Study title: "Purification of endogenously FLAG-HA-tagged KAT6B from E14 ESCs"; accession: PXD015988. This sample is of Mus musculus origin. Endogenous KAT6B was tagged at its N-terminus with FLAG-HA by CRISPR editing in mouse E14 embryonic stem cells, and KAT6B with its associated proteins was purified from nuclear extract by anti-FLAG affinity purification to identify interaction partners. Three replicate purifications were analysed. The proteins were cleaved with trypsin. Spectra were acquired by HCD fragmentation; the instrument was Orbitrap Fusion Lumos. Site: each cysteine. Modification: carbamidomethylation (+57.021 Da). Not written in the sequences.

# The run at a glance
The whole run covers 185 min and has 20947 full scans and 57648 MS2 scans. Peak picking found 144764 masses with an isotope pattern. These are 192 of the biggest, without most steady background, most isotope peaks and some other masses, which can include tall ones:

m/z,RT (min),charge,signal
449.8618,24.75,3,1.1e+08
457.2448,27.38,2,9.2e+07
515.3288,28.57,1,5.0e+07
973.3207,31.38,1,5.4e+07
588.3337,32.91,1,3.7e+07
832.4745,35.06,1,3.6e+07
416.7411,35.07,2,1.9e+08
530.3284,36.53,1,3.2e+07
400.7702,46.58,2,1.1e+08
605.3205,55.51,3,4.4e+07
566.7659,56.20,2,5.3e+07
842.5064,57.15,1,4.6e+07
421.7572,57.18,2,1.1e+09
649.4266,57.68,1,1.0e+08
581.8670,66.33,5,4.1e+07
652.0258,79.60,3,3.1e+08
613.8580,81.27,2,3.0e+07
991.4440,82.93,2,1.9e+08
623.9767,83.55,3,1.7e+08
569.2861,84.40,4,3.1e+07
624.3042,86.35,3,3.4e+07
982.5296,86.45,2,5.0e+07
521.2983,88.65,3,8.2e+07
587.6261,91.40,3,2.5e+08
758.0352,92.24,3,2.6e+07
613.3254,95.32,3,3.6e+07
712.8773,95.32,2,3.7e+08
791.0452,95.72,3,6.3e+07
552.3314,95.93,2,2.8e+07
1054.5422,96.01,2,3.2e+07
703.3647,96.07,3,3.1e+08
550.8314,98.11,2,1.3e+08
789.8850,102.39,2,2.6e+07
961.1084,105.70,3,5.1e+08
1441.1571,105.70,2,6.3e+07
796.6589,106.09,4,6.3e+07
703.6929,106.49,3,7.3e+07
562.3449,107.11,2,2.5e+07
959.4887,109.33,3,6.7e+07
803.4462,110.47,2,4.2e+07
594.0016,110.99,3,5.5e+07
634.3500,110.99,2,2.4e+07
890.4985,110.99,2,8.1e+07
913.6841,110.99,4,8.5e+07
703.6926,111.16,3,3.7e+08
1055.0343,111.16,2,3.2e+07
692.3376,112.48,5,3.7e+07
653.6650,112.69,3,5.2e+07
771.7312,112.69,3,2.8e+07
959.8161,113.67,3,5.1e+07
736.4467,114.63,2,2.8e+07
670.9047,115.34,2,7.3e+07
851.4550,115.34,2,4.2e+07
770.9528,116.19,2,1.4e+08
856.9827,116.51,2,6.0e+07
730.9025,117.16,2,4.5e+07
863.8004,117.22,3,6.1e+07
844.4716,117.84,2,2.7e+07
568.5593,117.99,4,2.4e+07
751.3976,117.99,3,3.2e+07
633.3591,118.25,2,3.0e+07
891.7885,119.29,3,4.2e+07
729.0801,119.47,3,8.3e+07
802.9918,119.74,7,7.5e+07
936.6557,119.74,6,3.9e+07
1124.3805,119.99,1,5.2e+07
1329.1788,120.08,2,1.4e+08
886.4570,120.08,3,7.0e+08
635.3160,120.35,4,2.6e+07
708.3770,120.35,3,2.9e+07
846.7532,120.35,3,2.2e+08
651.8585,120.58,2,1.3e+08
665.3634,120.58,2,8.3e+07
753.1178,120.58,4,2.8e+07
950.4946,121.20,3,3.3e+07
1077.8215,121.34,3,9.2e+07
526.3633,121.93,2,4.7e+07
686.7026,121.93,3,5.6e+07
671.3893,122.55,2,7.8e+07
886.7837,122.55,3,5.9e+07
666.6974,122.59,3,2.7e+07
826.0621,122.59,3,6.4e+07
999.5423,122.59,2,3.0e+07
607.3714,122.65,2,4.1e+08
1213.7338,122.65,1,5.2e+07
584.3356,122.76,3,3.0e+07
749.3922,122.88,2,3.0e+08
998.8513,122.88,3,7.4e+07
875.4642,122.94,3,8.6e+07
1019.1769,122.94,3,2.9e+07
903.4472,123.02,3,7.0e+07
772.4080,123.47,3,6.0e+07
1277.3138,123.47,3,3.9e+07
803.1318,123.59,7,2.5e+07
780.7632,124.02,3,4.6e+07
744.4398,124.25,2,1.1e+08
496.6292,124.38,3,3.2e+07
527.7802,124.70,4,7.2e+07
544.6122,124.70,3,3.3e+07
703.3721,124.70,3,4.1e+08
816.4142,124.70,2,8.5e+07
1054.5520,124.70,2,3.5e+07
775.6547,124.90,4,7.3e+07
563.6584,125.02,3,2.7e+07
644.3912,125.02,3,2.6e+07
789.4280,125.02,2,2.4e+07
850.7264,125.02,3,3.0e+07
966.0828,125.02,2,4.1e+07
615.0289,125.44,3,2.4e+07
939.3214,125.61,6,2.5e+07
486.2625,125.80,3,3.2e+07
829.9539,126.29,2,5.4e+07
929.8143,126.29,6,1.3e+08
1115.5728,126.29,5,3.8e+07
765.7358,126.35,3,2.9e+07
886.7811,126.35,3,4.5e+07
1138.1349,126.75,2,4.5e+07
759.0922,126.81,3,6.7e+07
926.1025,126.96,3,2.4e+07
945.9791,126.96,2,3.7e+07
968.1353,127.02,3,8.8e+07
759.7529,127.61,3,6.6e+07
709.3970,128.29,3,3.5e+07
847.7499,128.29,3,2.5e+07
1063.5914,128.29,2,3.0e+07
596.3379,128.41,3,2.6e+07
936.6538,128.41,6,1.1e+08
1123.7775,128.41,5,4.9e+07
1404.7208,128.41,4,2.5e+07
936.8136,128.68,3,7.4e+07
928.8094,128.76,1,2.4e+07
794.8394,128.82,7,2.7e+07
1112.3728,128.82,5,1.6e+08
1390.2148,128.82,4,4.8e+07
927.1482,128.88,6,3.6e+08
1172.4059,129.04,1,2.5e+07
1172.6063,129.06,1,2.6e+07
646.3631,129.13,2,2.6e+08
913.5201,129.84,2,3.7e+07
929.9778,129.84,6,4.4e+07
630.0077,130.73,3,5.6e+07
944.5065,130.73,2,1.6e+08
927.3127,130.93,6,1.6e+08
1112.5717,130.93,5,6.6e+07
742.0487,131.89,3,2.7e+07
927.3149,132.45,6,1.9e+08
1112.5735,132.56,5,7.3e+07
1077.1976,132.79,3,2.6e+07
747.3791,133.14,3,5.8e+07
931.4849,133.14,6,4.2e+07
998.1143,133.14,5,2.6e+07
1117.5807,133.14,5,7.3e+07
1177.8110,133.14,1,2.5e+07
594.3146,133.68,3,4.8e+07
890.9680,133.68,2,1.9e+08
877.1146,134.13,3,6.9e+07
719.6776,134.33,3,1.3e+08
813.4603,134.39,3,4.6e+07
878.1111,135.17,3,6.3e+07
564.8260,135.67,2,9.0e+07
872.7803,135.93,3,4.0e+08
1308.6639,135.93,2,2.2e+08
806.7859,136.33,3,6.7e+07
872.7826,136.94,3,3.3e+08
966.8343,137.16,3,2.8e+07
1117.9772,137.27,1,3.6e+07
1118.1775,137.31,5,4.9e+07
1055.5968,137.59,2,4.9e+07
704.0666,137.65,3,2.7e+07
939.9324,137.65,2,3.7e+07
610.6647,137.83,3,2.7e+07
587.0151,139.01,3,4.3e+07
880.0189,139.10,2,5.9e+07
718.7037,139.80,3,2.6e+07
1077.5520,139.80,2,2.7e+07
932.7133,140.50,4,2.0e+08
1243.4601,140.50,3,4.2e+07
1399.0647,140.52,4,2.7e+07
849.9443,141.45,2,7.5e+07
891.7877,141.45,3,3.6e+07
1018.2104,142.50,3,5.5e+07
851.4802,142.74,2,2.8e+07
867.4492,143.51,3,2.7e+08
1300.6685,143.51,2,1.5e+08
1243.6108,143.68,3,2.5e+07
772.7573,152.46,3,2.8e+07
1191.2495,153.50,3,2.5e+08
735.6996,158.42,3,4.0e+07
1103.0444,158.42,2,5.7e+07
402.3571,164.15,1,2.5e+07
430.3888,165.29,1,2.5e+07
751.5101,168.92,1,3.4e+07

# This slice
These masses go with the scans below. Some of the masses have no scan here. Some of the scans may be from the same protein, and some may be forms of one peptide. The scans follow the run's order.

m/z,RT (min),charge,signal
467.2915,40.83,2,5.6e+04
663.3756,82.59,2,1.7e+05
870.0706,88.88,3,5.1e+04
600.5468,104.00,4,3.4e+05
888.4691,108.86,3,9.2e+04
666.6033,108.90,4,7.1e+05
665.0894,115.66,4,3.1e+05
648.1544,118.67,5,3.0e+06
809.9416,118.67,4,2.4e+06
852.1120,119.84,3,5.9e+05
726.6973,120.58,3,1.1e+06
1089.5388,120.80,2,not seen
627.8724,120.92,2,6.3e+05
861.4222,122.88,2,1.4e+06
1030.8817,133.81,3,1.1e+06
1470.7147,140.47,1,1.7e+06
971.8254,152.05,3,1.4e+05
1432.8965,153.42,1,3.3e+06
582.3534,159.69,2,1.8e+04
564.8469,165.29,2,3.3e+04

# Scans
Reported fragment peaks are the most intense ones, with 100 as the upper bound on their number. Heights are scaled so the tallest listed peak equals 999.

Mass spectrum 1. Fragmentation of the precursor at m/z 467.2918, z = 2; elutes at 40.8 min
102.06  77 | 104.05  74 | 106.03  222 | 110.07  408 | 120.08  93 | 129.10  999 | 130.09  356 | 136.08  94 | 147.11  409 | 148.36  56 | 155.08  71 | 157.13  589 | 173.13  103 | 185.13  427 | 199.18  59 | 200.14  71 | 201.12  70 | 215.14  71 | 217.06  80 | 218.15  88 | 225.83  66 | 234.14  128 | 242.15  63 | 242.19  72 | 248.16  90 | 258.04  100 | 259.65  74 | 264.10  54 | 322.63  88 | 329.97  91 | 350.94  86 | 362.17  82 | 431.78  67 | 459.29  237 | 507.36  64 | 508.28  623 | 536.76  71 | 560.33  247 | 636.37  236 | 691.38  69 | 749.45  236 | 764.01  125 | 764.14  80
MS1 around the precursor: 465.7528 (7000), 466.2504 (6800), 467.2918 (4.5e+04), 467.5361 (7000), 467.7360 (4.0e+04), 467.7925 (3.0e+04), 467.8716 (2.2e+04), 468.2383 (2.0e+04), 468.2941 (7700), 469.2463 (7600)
Fragment assignments: 129.10 y1-H2O; 508.28 y4; 157.13 a2; 185.13 b2; 147.11 y1; 130.09 y1-NH3; 749.45 y6; 636.37 y5; 136.08 imm. Y; 248.16 y2; 362.17 int PYT; 242.19 int LK; 431.78 y7²⁺
Suggested sequence: ALLKPYTK
Match confidence: firm, 99%
Other possibilities: none close
Protein: Polynucleotide 5'-hydroxyl-kinase NOL9 (Nol9, Q3TZX8)

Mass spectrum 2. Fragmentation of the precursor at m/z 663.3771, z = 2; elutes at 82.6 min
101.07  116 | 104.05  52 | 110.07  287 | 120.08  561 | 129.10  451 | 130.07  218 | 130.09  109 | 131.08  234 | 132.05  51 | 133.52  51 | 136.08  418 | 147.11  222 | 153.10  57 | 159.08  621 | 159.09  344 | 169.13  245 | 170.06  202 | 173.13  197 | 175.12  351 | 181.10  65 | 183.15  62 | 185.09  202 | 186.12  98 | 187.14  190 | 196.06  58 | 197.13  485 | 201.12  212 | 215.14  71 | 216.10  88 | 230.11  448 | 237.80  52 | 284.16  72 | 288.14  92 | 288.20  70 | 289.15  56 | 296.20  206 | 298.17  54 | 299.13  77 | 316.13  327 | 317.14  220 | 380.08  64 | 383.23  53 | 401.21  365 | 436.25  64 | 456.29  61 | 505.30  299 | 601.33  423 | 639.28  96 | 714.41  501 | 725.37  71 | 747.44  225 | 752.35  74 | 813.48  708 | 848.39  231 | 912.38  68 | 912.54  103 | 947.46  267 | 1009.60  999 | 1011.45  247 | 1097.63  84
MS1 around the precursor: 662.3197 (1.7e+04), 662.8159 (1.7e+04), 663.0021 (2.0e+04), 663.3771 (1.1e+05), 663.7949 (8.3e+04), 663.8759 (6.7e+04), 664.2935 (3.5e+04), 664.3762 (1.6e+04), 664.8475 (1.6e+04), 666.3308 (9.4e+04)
Fragment assignments: 1009.60 y9; 813.48 y7; 159.08 b2; 714.41 y6; 197.13 int PV; 230.11 b3; 601.33 y5; 401.21 y3; 175.12 y1; 505.30 y9²⁺; 169.13 int PV-CO; 131.08 a2; 317.14 b4; 201.12 int IS; 296.20 int PVV; 185.09 int SP; 173.13 int IS-CO; 912.54 y8; 299.13 b4-H2O; 284.16 int SPV; 383.23 int SPVV
Suggested sequence: SAASPVVISIPER
Match confidence: firm, 99%
Other possibilities: none close
Protein: Protein SON (Son, Q9QX47)

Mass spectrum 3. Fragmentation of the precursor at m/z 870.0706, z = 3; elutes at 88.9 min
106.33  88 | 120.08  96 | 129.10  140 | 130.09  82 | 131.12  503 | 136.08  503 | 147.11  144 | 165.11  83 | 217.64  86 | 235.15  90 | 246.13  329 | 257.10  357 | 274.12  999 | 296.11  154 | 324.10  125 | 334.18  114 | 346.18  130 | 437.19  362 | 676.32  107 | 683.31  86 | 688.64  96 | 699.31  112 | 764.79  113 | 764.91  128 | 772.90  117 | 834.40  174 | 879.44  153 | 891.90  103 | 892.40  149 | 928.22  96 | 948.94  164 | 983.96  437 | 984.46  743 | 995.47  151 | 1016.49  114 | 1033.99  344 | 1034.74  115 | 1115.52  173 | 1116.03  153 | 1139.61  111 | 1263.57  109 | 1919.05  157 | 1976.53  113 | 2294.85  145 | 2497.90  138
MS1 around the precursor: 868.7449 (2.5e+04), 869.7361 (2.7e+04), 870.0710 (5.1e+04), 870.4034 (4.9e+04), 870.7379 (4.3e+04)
Fragment assignments: -
Suggested sequence: unidentified

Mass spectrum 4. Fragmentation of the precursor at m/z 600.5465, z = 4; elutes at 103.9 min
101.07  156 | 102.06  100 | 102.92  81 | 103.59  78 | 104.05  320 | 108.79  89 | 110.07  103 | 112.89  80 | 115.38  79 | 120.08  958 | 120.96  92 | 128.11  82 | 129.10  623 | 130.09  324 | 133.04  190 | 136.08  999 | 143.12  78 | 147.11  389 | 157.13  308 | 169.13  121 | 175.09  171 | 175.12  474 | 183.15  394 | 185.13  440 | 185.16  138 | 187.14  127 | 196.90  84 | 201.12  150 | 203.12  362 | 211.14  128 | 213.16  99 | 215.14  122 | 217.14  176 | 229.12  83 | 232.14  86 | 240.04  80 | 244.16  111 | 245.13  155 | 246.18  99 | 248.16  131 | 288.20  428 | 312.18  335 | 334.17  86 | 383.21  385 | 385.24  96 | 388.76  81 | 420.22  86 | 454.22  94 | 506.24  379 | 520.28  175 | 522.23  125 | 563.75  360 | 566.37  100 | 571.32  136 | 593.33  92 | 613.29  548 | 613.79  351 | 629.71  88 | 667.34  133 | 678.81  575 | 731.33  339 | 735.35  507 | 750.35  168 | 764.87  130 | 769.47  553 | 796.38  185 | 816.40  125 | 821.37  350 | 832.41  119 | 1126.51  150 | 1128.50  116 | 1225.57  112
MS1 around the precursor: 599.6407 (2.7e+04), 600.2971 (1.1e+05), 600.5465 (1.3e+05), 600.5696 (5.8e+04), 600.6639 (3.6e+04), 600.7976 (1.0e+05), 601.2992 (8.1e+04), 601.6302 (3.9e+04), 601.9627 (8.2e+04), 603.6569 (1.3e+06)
Fragment assignments: -
Suggested sequence: unknown

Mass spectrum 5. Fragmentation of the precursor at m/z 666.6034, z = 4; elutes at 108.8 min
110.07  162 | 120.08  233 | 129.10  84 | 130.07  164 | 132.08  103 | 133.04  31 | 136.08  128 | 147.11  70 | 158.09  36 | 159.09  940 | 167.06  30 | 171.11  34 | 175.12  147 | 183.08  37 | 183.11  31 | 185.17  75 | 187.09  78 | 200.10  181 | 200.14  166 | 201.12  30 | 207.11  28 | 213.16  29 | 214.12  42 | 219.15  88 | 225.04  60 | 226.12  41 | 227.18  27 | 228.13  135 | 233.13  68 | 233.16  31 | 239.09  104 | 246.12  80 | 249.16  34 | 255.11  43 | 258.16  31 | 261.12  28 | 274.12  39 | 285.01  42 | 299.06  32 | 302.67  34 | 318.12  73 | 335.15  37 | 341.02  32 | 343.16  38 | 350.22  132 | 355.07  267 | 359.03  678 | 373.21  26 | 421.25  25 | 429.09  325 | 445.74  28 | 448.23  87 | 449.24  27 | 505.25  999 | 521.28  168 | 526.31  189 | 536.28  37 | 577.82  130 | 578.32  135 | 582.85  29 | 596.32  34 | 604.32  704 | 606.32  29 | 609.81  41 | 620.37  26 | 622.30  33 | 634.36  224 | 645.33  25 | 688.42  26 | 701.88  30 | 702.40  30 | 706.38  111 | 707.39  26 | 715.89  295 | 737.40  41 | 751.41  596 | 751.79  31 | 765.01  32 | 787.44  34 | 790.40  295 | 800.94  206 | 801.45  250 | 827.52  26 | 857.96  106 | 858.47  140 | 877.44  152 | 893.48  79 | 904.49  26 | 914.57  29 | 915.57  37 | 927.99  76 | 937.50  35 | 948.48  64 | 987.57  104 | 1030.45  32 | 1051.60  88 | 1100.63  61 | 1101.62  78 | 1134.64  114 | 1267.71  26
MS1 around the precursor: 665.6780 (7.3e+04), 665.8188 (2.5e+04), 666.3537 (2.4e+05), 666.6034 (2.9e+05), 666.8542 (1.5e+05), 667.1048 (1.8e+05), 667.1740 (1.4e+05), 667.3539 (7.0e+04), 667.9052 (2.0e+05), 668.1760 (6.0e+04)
Fragment assignments: 505.25 y4; 159.09 imm. W; 604.32 y5; 751.41 b14²⁺; 790.40 y6; 715.89 b13²⁺; 801.45 b15²⁺ 13C; 634.36 b12²⁺; 800.94 b15²⁺; 521.28 b10²⁺; 110.07 imm. H; 877.44 y7; 175.12 y1; 858.47 b16²⁺ 13C; 578.32 b11²⁺ 13C; 350.22 b3; 577.82 b11²⁺; 136.08 imm. Y; 857.96 b16²⁺; 448.23 y3; 246.12 int SW-CO; 893.48 b17²⁺; 927.99 b18-H2O²⁺; 185.17 a2; 318.12 y2-NH3; 948.48 y8; 214.12 int VN; 274.12 int SW; 335.15 y2; 536.28 b5; 158.09 y1-NH3; 171.11 int VA; 302.67 y5²⁺; 133.04 imm. C(cam); 213.16 b2; 227.18 int IL; 904.49 b9; 1267.71 b12; 421.25 b4
Suggested sequence: VLHADVAPTHILYAVNASWVGLCR with an M+1 precursor
Match confidence: firm, 99%
Other possibilities: none close
Protein: Polynucleotide 5'-hydroxyl-kinase NOL9 (Nol9, Q3TZX8)

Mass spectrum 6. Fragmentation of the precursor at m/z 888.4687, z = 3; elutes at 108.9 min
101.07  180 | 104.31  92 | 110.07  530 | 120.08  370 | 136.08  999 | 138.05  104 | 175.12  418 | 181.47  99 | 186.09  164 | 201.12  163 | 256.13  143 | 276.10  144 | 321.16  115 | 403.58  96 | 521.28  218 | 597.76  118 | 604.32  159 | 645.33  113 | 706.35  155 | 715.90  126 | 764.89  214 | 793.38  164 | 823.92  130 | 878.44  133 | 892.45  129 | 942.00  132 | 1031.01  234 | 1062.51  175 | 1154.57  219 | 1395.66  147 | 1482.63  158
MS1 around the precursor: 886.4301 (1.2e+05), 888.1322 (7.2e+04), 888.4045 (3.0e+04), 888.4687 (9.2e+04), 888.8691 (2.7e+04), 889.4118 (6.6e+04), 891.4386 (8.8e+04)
Fragment assignments: 136.08 imm. Y; 110.07 imm. H; 175.12 y1; 521.28 b10²⁺; 1062.51 y9; 186.09 int NA; 604.32 y5; 715.90 b13²⁺
Suggested sequence: VLHADVAPTHILYAVNASWVGLCR with an M+1 precursor
Match confidence: good, 90%
Other possibilities: none close
Protein: Polynucleotide 5'-hydroxyl-kinase NOL9 (Nol9, Q3TZX8)

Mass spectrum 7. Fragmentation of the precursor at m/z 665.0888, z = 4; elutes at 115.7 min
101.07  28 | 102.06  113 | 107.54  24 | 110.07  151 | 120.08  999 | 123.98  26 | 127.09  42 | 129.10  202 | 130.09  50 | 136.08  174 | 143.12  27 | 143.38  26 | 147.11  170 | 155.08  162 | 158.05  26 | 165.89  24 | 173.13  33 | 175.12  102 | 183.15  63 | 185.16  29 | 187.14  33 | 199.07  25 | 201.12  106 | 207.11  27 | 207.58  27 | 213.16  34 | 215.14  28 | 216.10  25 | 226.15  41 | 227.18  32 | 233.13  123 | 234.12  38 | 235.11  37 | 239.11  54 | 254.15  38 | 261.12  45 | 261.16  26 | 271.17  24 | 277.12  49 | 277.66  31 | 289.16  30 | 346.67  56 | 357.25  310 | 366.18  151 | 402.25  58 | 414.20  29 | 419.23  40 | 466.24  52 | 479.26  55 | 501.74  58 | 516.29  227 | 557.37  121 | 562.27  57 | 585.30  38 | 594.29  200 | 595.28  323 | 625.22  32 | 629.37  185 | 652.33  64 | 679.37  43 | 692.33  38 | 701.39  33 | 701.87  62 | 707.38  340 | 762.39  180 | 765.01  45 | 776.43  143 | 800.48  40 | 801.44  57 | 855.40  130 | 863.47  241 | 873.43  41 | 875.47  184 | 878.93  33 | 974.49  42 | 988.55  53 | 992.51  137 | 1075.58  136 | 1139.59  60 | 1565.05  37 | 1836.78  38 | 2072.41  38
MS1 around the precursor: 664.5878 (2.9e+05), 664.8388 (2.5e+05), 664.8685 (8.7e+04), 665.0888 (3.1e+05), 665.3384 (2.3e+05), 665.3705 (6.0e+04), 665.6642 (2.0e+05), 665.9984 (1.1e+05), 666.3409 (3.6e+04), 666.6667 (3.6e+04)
Fragment assignments: 120.08 imm. F; 707.38 b6; 595.28 b5 13C; 357.25 y3; 129.10 y1-H2O; 594.29 b5; 147.11 y1; 110.07 imm. H; 366.18 b3; 992.51 b9; 557.37 y5; 102.06 imm. E; 201.12 a2; 652.33 y11²⁺; 701.87 y12²⁺; 801.44 y7; 479.26 b4; 130.09 y1-NH3; 679.37 a6; 974.49 b9-H2O
Suggested sequence: DIHLDLPSTNFVCKDVEDSLPIK with an M+2 precursor
Match confidence: firm, 98%
Other possibilities: none close
Protein: Protein SON (Son, Q9QX47)

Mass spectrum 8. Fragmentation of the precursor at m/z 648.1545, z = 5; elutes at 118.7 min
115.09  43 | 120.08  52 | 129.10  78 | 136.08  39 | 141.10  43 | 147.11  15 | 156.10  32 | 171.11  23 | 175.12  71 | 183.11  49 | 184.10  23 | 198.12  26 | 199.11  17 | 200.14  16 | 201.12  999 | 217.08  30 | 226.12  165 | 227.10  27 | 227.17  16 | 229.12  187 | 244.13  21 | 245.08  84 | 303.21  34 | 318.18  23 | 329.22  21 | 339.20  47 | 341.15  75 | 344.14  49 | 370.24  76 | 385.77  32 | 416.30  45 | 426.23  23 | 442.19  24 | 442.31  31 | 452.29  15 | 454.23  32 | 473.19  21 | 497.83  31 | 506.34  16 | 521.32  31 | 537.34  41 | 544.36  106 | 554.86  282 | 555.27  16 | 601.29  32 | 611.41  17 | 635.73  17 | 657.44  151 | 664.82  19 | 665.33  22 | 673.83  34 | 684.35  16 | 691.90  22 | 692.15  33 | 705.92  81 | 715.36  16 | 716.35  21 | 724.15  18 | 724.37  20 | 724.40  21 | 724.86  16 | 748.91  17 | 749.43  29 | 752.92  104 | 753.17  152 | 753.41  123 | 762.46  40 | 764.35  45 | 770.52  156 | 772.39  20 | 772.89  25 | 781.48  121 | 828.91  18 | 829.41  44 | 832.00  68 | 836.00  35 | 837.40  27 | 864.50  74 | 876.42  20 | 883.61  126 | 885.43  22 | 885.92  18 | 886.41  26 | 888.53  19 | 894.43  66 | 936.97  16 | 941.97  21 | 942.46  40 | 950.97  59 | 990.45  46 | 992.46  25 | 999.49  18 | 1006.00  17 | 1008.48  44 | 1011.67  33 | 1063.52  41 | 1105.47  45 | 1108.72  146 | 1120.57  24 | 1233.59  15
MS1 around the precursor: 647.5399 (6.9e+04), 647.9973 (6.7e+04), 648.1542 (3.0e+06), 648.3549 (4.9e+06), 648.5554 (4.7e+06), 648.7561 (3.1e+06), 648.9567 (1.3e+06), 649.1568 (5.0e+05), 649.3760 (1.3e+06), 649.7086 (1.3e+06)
Fragment assignments: 770.52 y6; 657.44 y5; 883.61 y7; 544.36 y4; 129.10 y1-H2O; 120.08 imm. F; 416.30 y3; 136.08 imm. Y; 1011.67 y8; 385.77 y6²⁺; 442.31 y7²⁺; 497.83 y8-NH3²⁺; 329.22 y5²⁺; 876.42 b15²⁺; 200.14 y3-NH3²⁺; 506.34 y8²⁺; 147.11 y1
Suggested sequence: LCNYLSHHLTISPQSGNFRQLLLQRLK
Match confidence: good, 90%
Other possibilities: none close
Protein: Polyadenylate binding protein-interacting protein 1 (Paip1, G3UZS6)

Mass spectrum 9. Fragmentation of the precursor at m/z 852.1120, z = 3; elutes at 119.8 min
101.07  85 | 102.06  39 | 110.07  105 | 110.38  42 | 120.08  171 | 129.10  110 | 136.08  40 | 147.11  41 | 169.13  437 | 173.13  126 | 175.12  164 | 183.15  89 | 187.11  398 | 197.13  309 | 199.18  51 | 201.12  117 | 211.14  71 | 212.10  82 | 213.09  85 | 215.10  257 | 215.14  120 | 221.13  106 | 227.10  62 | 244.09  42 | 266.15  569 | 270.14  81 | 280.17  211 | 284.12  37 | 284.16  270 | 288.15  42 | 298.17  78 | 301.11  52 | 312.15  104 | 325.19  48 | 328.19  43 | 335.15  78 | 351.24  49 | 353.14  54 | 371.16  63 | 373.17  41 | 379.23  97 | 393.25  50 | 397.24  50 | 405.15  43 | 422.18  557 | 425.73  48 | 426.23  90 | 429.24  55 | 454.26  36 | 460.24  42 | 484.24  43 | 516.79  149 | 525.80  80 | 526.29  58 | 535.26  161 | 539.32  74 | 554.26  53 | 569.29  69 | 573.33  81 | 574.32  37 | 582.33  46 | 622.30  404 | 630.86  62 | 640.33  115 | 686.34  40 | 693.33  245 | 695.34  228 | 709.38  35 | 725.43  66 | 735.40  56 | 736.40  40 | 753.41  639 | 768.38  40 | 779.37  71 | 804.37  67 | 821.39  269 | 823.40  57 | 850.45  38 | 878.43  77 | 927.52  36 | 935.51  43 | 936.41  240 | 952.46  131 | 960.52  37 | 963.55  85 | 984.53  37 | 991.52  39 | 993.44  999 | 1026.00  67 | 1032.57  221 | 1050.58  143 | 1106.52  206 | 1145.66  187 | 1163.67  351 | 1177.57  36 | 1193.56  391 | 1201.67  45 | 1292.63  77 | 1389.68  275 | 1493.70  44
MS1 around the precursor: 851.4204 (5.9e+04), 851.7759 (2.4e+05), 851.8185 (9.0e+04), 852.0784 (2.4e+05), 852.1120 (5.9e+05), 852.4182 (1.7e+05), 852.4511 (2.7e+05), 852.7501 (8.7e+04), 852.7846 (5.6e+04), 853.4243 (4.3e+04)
Fragment assignments: -
Suggested sequence: no peptide assigned

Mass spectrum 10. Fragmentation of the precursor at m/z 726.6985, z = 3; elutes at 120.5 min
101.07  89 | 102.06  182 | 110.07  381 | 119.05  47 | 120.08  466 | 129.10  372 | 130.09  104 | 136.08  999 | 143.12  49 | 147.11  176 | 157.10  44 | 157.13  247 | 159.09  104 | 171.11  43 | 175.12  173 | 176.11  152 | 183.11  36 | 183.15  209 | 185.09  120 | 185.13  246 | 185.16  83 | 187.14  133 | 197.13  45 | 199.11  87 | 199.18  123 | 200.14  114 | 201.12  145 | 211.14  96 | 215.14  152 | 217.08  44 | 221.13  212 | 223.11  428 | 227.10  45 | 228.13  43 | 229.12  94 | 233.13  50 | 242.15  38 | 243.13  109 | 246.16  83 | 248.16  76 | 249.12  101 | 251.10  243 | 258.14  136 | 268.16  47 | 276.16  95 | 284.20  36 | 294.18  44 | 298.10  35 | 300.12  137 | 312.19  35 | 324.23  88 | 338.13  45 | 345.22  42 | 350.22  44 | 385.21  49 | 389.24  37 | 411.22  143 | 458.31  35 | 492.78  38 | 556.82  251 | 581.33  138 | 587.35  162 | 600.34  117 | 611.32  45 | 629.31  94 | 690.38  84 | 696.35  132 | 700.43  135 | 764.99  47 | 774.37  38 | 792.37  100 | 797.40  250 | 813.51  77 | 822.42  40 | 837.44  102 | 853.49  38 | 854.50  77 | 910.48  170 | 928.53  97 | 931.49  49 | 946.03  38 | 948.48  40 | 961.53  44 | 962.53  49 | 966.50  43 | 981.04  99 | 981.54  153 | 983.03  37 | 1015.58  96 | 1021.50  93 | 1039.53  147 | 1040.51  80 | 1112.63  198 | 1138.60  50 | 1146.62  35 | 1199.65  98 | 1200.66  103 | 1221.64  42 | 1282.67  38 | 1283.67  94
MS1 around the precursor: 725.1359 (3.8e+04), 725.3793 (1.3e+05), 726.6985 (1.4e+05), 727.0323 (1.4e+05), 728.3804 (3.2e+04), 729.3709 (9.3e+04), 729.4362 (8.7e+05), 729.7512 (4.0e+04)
Fragment assignments: 136.08 imm. Y; 120.08 imm. F; 129.10 y1-H2O; 797.40 y7; 221.13 a2; 102.06 imm. E; 147.11 y1; 910.48 y8; 1039.53 y9; 411.22 y3; 581.33 y5; 696.35 y6; 130.09 y1-NH3; 249.12 b2; 629.31 int PTLTSE; 248.16 y2; 1138.60 y10; 294.18 int PTL-H2O; 312.19 int PTL
Suggested sequence: FTPTLTSEYVELTDGLYTK
Match confidence: firm, 99%
Other possibilities: none close
Protein: Polynucleotide 5'-hydroxyl-kinase NOL9 (Nol9, Q3TZX8)

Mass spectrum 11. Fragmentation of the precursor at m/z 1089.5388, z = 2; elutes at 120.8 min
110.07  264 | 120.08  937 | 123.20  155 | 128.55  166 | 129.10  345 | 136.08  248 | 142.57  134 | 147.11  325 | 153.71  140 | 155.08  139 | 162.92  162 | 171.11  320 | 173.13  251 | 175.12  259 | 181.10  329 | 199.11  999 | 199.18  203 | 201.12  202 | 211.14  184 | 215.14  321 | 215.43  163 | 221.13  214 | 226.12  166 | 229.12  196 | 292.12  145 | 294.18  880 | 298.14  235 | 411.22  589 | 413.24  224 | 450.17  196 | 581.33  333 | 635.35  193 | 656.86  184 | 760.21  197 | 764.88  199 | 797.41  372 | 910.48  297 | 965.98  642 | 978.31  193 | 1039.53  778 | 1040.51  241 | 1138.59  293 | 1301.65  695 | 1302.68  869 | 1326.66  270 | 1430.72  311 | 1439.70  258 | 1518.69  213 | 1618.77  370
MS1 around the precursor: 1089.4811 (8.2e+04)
The same neutral mass as scan 10, at another charge and at about the same time. Recurring here: scan 10's y1, y3, y5, y7, y8, y9 and y10.
Fragment assignments: 120.08 imm. F; 1039.53 y9; 1301.65 y11; 411.22 y3; 797.41 y7; 1618.77 y14; 129.10 y1-H2O; 581.33 y5; 147.11 y1; 1430.72 y12; 910.48 y8; 1138.59 y10; 136.08 imm. Y; 1040.51 b9; 413.24 int TPTL; 221.13 a2
Suggested sequence: FTPTLTSEYVELTDGLYTK
Match confidence: good, 90%
Other possibilities: none close
Protein: Polynucleotide 5'-hydroxyl-kinase NOL9 (Nol9, Q3TZX8)

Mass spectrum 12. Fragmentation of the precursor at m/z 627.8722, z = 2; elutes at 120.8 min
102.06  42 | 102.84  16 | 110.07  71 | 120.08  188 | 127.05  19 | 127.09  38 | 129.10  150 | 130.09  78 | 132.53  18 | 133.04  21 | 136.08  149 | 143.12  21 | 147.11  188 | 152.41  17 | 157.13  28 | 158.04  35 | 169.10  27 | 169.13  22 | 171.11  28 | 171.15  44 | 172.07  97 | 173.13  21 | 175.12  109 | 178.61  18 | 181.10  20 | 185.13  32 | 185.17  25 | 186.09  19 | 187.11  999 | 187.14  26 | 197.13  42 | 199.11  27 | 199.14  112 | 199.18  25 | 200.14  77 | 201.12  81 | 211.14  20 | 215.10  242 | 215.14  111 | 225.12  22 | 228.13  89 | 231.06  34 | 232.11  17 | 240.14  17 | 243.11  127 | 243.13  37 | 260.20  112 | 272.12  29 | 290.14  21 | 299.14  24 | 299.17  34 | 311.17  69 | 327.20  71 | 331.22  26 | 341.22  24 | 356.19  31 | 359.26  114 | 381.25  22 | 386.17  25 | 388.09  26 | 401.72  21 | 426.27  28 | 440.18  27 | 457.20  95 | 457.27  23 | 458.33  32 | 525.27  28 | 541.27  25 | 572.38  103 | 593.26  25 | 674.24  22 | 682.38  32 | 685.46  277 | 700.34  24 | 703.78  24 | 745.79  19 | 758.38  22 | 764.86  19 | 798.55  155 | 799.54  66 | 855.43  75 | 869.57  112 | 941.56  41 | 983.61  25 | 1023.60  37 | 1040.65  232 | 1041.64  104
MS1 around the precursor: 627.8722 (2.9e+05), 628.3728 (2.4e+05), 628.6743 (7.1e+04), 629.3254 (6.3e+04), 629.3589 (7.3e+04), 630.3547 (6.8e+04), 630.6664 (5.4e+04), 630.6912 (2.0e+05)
Fragment assignments: 187.11 a2; 685.46 y6; 215.10 b2; 1040.65 y10; 147.11 y1; 798.55 y7; 129.10 y1-H2O; 243.11 int GNA; 359.26 y3; 869.57 y8; 199.14 int VV; 260.20 y2; 572.38 y5; 172.07 int GN; 457.20 b5; 228.13 int LN; 130.09 y1-NH3; 200.14 int LN-CO; 327.20 int LNV; 171.15 int VV-CO; 299.17 int NAL; 185.13 int AL; 458.33 y4; 356.19 int GNAL; 272.12 b3; 157.13 int AL-CO; 440.18 b5-NH3; 983.61 y9; 386.17 b4; 341.22 int LLN; 186.09 int NA
Suggested sequence: DVGNALLNVVLK
Match confidence: firm, 99%
Other possibilities: none close
Protein: Mediator of RNA polymerase II transcription subunit 23 (Med23, Q80YQ2)

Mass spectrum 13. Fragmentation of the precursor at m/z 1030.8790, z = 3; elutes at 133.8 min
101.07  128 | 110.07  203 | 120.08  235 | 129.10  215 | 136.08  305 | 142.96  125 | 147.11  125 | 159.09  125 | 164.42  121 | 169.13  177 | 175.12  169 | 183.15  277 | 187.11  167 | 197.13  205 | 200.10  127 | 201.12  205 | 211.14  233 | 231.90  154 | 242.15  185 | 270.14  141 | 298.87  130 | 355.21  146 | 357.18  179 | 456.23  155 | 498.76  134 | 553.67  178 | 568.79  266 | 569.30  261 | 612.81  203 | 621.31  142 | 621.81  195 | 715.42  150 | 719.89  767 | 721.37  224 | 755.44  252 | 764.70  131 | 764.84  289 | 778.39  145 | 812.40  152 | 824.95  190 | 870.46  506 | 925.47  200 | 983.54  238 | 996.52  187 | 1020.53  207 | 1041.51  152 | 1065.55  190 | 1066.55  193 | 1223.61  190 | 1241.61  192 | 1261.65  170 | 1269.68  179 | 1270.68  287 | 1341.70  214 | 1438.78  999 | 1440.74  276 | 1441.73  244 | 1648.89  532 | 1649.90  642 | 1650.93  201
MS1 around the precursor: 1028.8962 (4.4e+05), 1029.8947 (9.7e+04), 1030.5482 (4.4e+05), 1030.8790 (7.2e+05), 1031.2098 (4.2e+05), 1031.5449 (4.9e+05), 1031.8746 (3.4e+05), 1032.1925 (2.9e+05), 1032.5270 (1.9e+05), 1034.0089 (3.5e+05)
Fragment assignments: 1438.78 y13; 719.89 y13²⁺; 1649.90 y15 13C; 1648.89 y15; 870.46 y8; 183.15 int PL-CO; 755.44 y7; 1441.73 b15; 983.54 y9; 211.14 int PL; 129.10 y1-H2O; 1341.70 y12; 201.12 y2-NH3; 197.13 b2; 110.07 imm. H; 925.47 b9; 1066.55 b11-H2O 13C; 1241.61 b13; 1223.61 b13-H2O; 824.95 y15²⁺; 1065.55 b11-H2O; 996.52 b10; 169.13 a2; 187.11 int SV; 812.40 b8; 355.21 y3; 147.11 y1
Suggested sequence: VPLPGTSCLASASVTPLPMNLLDSLTVHAK with an M+1 precursor
Match confidence: good, 85%
Other possibilities: none close
Protein: Mediator of RNA polymerase II transcription subunit 23 (Med23, Q80YQ2)

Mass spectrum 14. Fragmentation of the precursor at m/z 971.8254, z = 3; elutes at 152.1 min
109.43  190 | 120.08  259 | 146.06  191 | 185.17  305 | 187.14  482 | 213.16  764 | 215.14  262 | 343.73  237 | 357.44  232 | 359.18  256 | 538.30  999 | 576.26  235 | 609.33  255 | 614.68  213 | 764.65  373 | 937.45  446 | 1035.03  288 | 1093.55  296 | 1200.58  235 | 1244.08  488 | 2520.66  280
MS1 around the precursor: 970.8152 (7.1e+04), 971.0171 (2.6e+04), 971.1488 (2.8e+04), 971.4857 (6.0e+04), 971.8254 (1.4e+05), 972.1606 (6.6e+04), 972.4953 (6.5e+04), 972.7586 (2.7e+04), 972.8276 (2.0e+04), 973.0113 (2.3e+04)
Fragment assignments: 538.30 y4; 213.16 b2; 1244.08 y22²⁺; 187.14 int LT-CO; 185.17 a2; 1035.03 y18²⁺; 215.14 int LT; 120.08 imm. F; 609.33 y5; 1200.58 y21²⁺
Suggested sequence: VLTLSEDSPYETLHSFISN[Deamidated]AVAPFFK
Match confidence: tentative, 45%
Other possibilities: none close
Protein: Cytoplasmic dynein 1 heavy chain 1 (Dync1h1, Q9JHU4), if the peptide is right

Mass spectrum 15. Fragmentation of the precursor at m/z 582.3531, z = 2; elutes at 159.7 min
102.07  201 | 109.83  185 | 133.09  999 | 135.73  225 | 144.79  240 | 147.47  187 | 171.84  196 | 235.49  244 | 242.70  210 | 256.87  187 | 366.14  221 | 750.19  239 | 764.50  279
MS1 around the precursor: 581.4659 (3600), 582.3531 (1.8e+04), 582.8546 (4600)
Fragment assignments: 764.50 y6
Suggested sequence: NERILHLLR
Match confidence: tentative, 60%
Other possibilities: none close
Protein: Ankyrin repeat domain 29 (Ankrd29, D3YVV3), if the peptide is right

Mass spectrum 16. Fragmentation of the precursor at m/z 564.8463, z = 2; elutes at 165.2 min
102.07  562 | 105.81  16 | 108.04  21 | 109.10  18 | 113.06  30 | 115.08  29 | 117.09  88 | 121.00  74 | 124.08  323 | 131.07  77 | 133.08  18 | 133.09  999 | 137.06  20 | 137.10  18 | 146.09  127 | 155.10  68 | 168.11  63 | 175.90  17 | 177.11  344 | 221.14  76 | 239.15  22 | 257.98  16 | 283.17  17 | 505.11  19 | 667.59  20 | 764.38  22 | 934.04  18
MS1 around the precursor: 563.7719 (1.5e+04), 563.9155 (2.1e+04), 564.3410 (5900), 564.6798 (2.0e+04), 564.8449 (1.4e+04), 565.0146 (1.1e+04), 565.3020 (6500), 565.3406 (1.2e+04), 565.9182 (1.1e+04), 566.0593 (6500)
Fragment assignments: 283.17 b3
Suggested sequence: KPGIVSPFKR
Match confidence: tentative, 55%
Other possibilities: none close
Protein: Cerebral cavernous malformations protein 2 homolog (Ccm2, Q8K2Y9), if the peptide is right

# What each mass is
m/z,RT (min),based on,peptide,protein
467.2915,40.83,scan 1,ALLKPYTK,Nol9
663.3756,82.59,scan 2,SAASPVVISIPER,Son
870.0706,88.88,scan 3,unknown,-
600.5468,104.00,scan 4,unknown,-
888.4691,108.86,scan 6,VLHADVAPTHILYAVNASWVGLCR with an M+1 precursor,Nol9
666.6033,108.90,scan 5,VLHADVAPTHILYAVNASWVGLCR with an M+1 precursor,Nol9
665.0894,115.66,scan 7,DIHLDLPSTNFVCKDVEDSLPIK with an M+2 precursor,Son
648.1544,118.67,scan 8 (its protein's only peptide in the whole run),LCNYLSHHLTISPQSGNFRQLLLQRLK,Paip1 (rests on one peptide)
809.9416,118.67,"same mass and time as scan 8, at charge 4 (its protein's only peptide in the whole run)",LCNYLSHHLTISPQSGNFRQLLLQRLK,Paip1 (rests on one peptide)
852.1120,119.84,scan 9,unknown,-
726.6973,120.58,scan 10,FTPTLTSEYVELTDGLYTK,Nol9
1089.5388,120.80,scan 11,FTPTLTSEYVELTDGLYTK,Nol9
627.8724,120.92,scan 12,DVGNALLNVVLK,Med23
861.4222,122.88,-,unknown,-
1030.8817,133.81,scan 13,VPLPGTSCLASASVTPLPMNLLDSLTVHAK with an M+1 precursor,Med23
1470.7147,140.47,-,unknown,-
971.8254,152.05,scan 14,VLTLSEDSPYETLHSFISN[Deamidated]AVAPFFK (only a guess),"Dync1h1, if the peptide is right"
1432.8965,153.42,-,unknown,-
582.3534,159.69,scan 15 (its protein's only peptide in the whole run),NERILHLLR (uncertain),"Ankrd29, if the peptide is right (rests on one peptide)"
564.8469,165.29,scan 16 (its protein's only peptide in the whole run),KPGIVSPFKR (uncertain),"Ccm2, if the peptide is right (rests on one peptide)"

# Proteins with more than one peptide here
- Scans 1, 5, 6, 10 and 11: 3 peptides of Polynucleotide 5'-hydroxyl-kinase NOL9 (Nol9, Q3TZX8). These scans cover residues 216-223, 457-475 and 576-599 of its 714 residues.
- Scans 2 and 7: 2 peptides of Protein SON (Son, Q9QX47). These scans cover residues 1690-1712 and 1791-1803 of its 2444 residues.
- Scans 12 and 13: 2 peptides of Mediator of RNA polymerase II transcription subunit 23 (Med23, Q80YQ2). These scans cover residues 507-536 and 1121-1132 of its 1367 residues.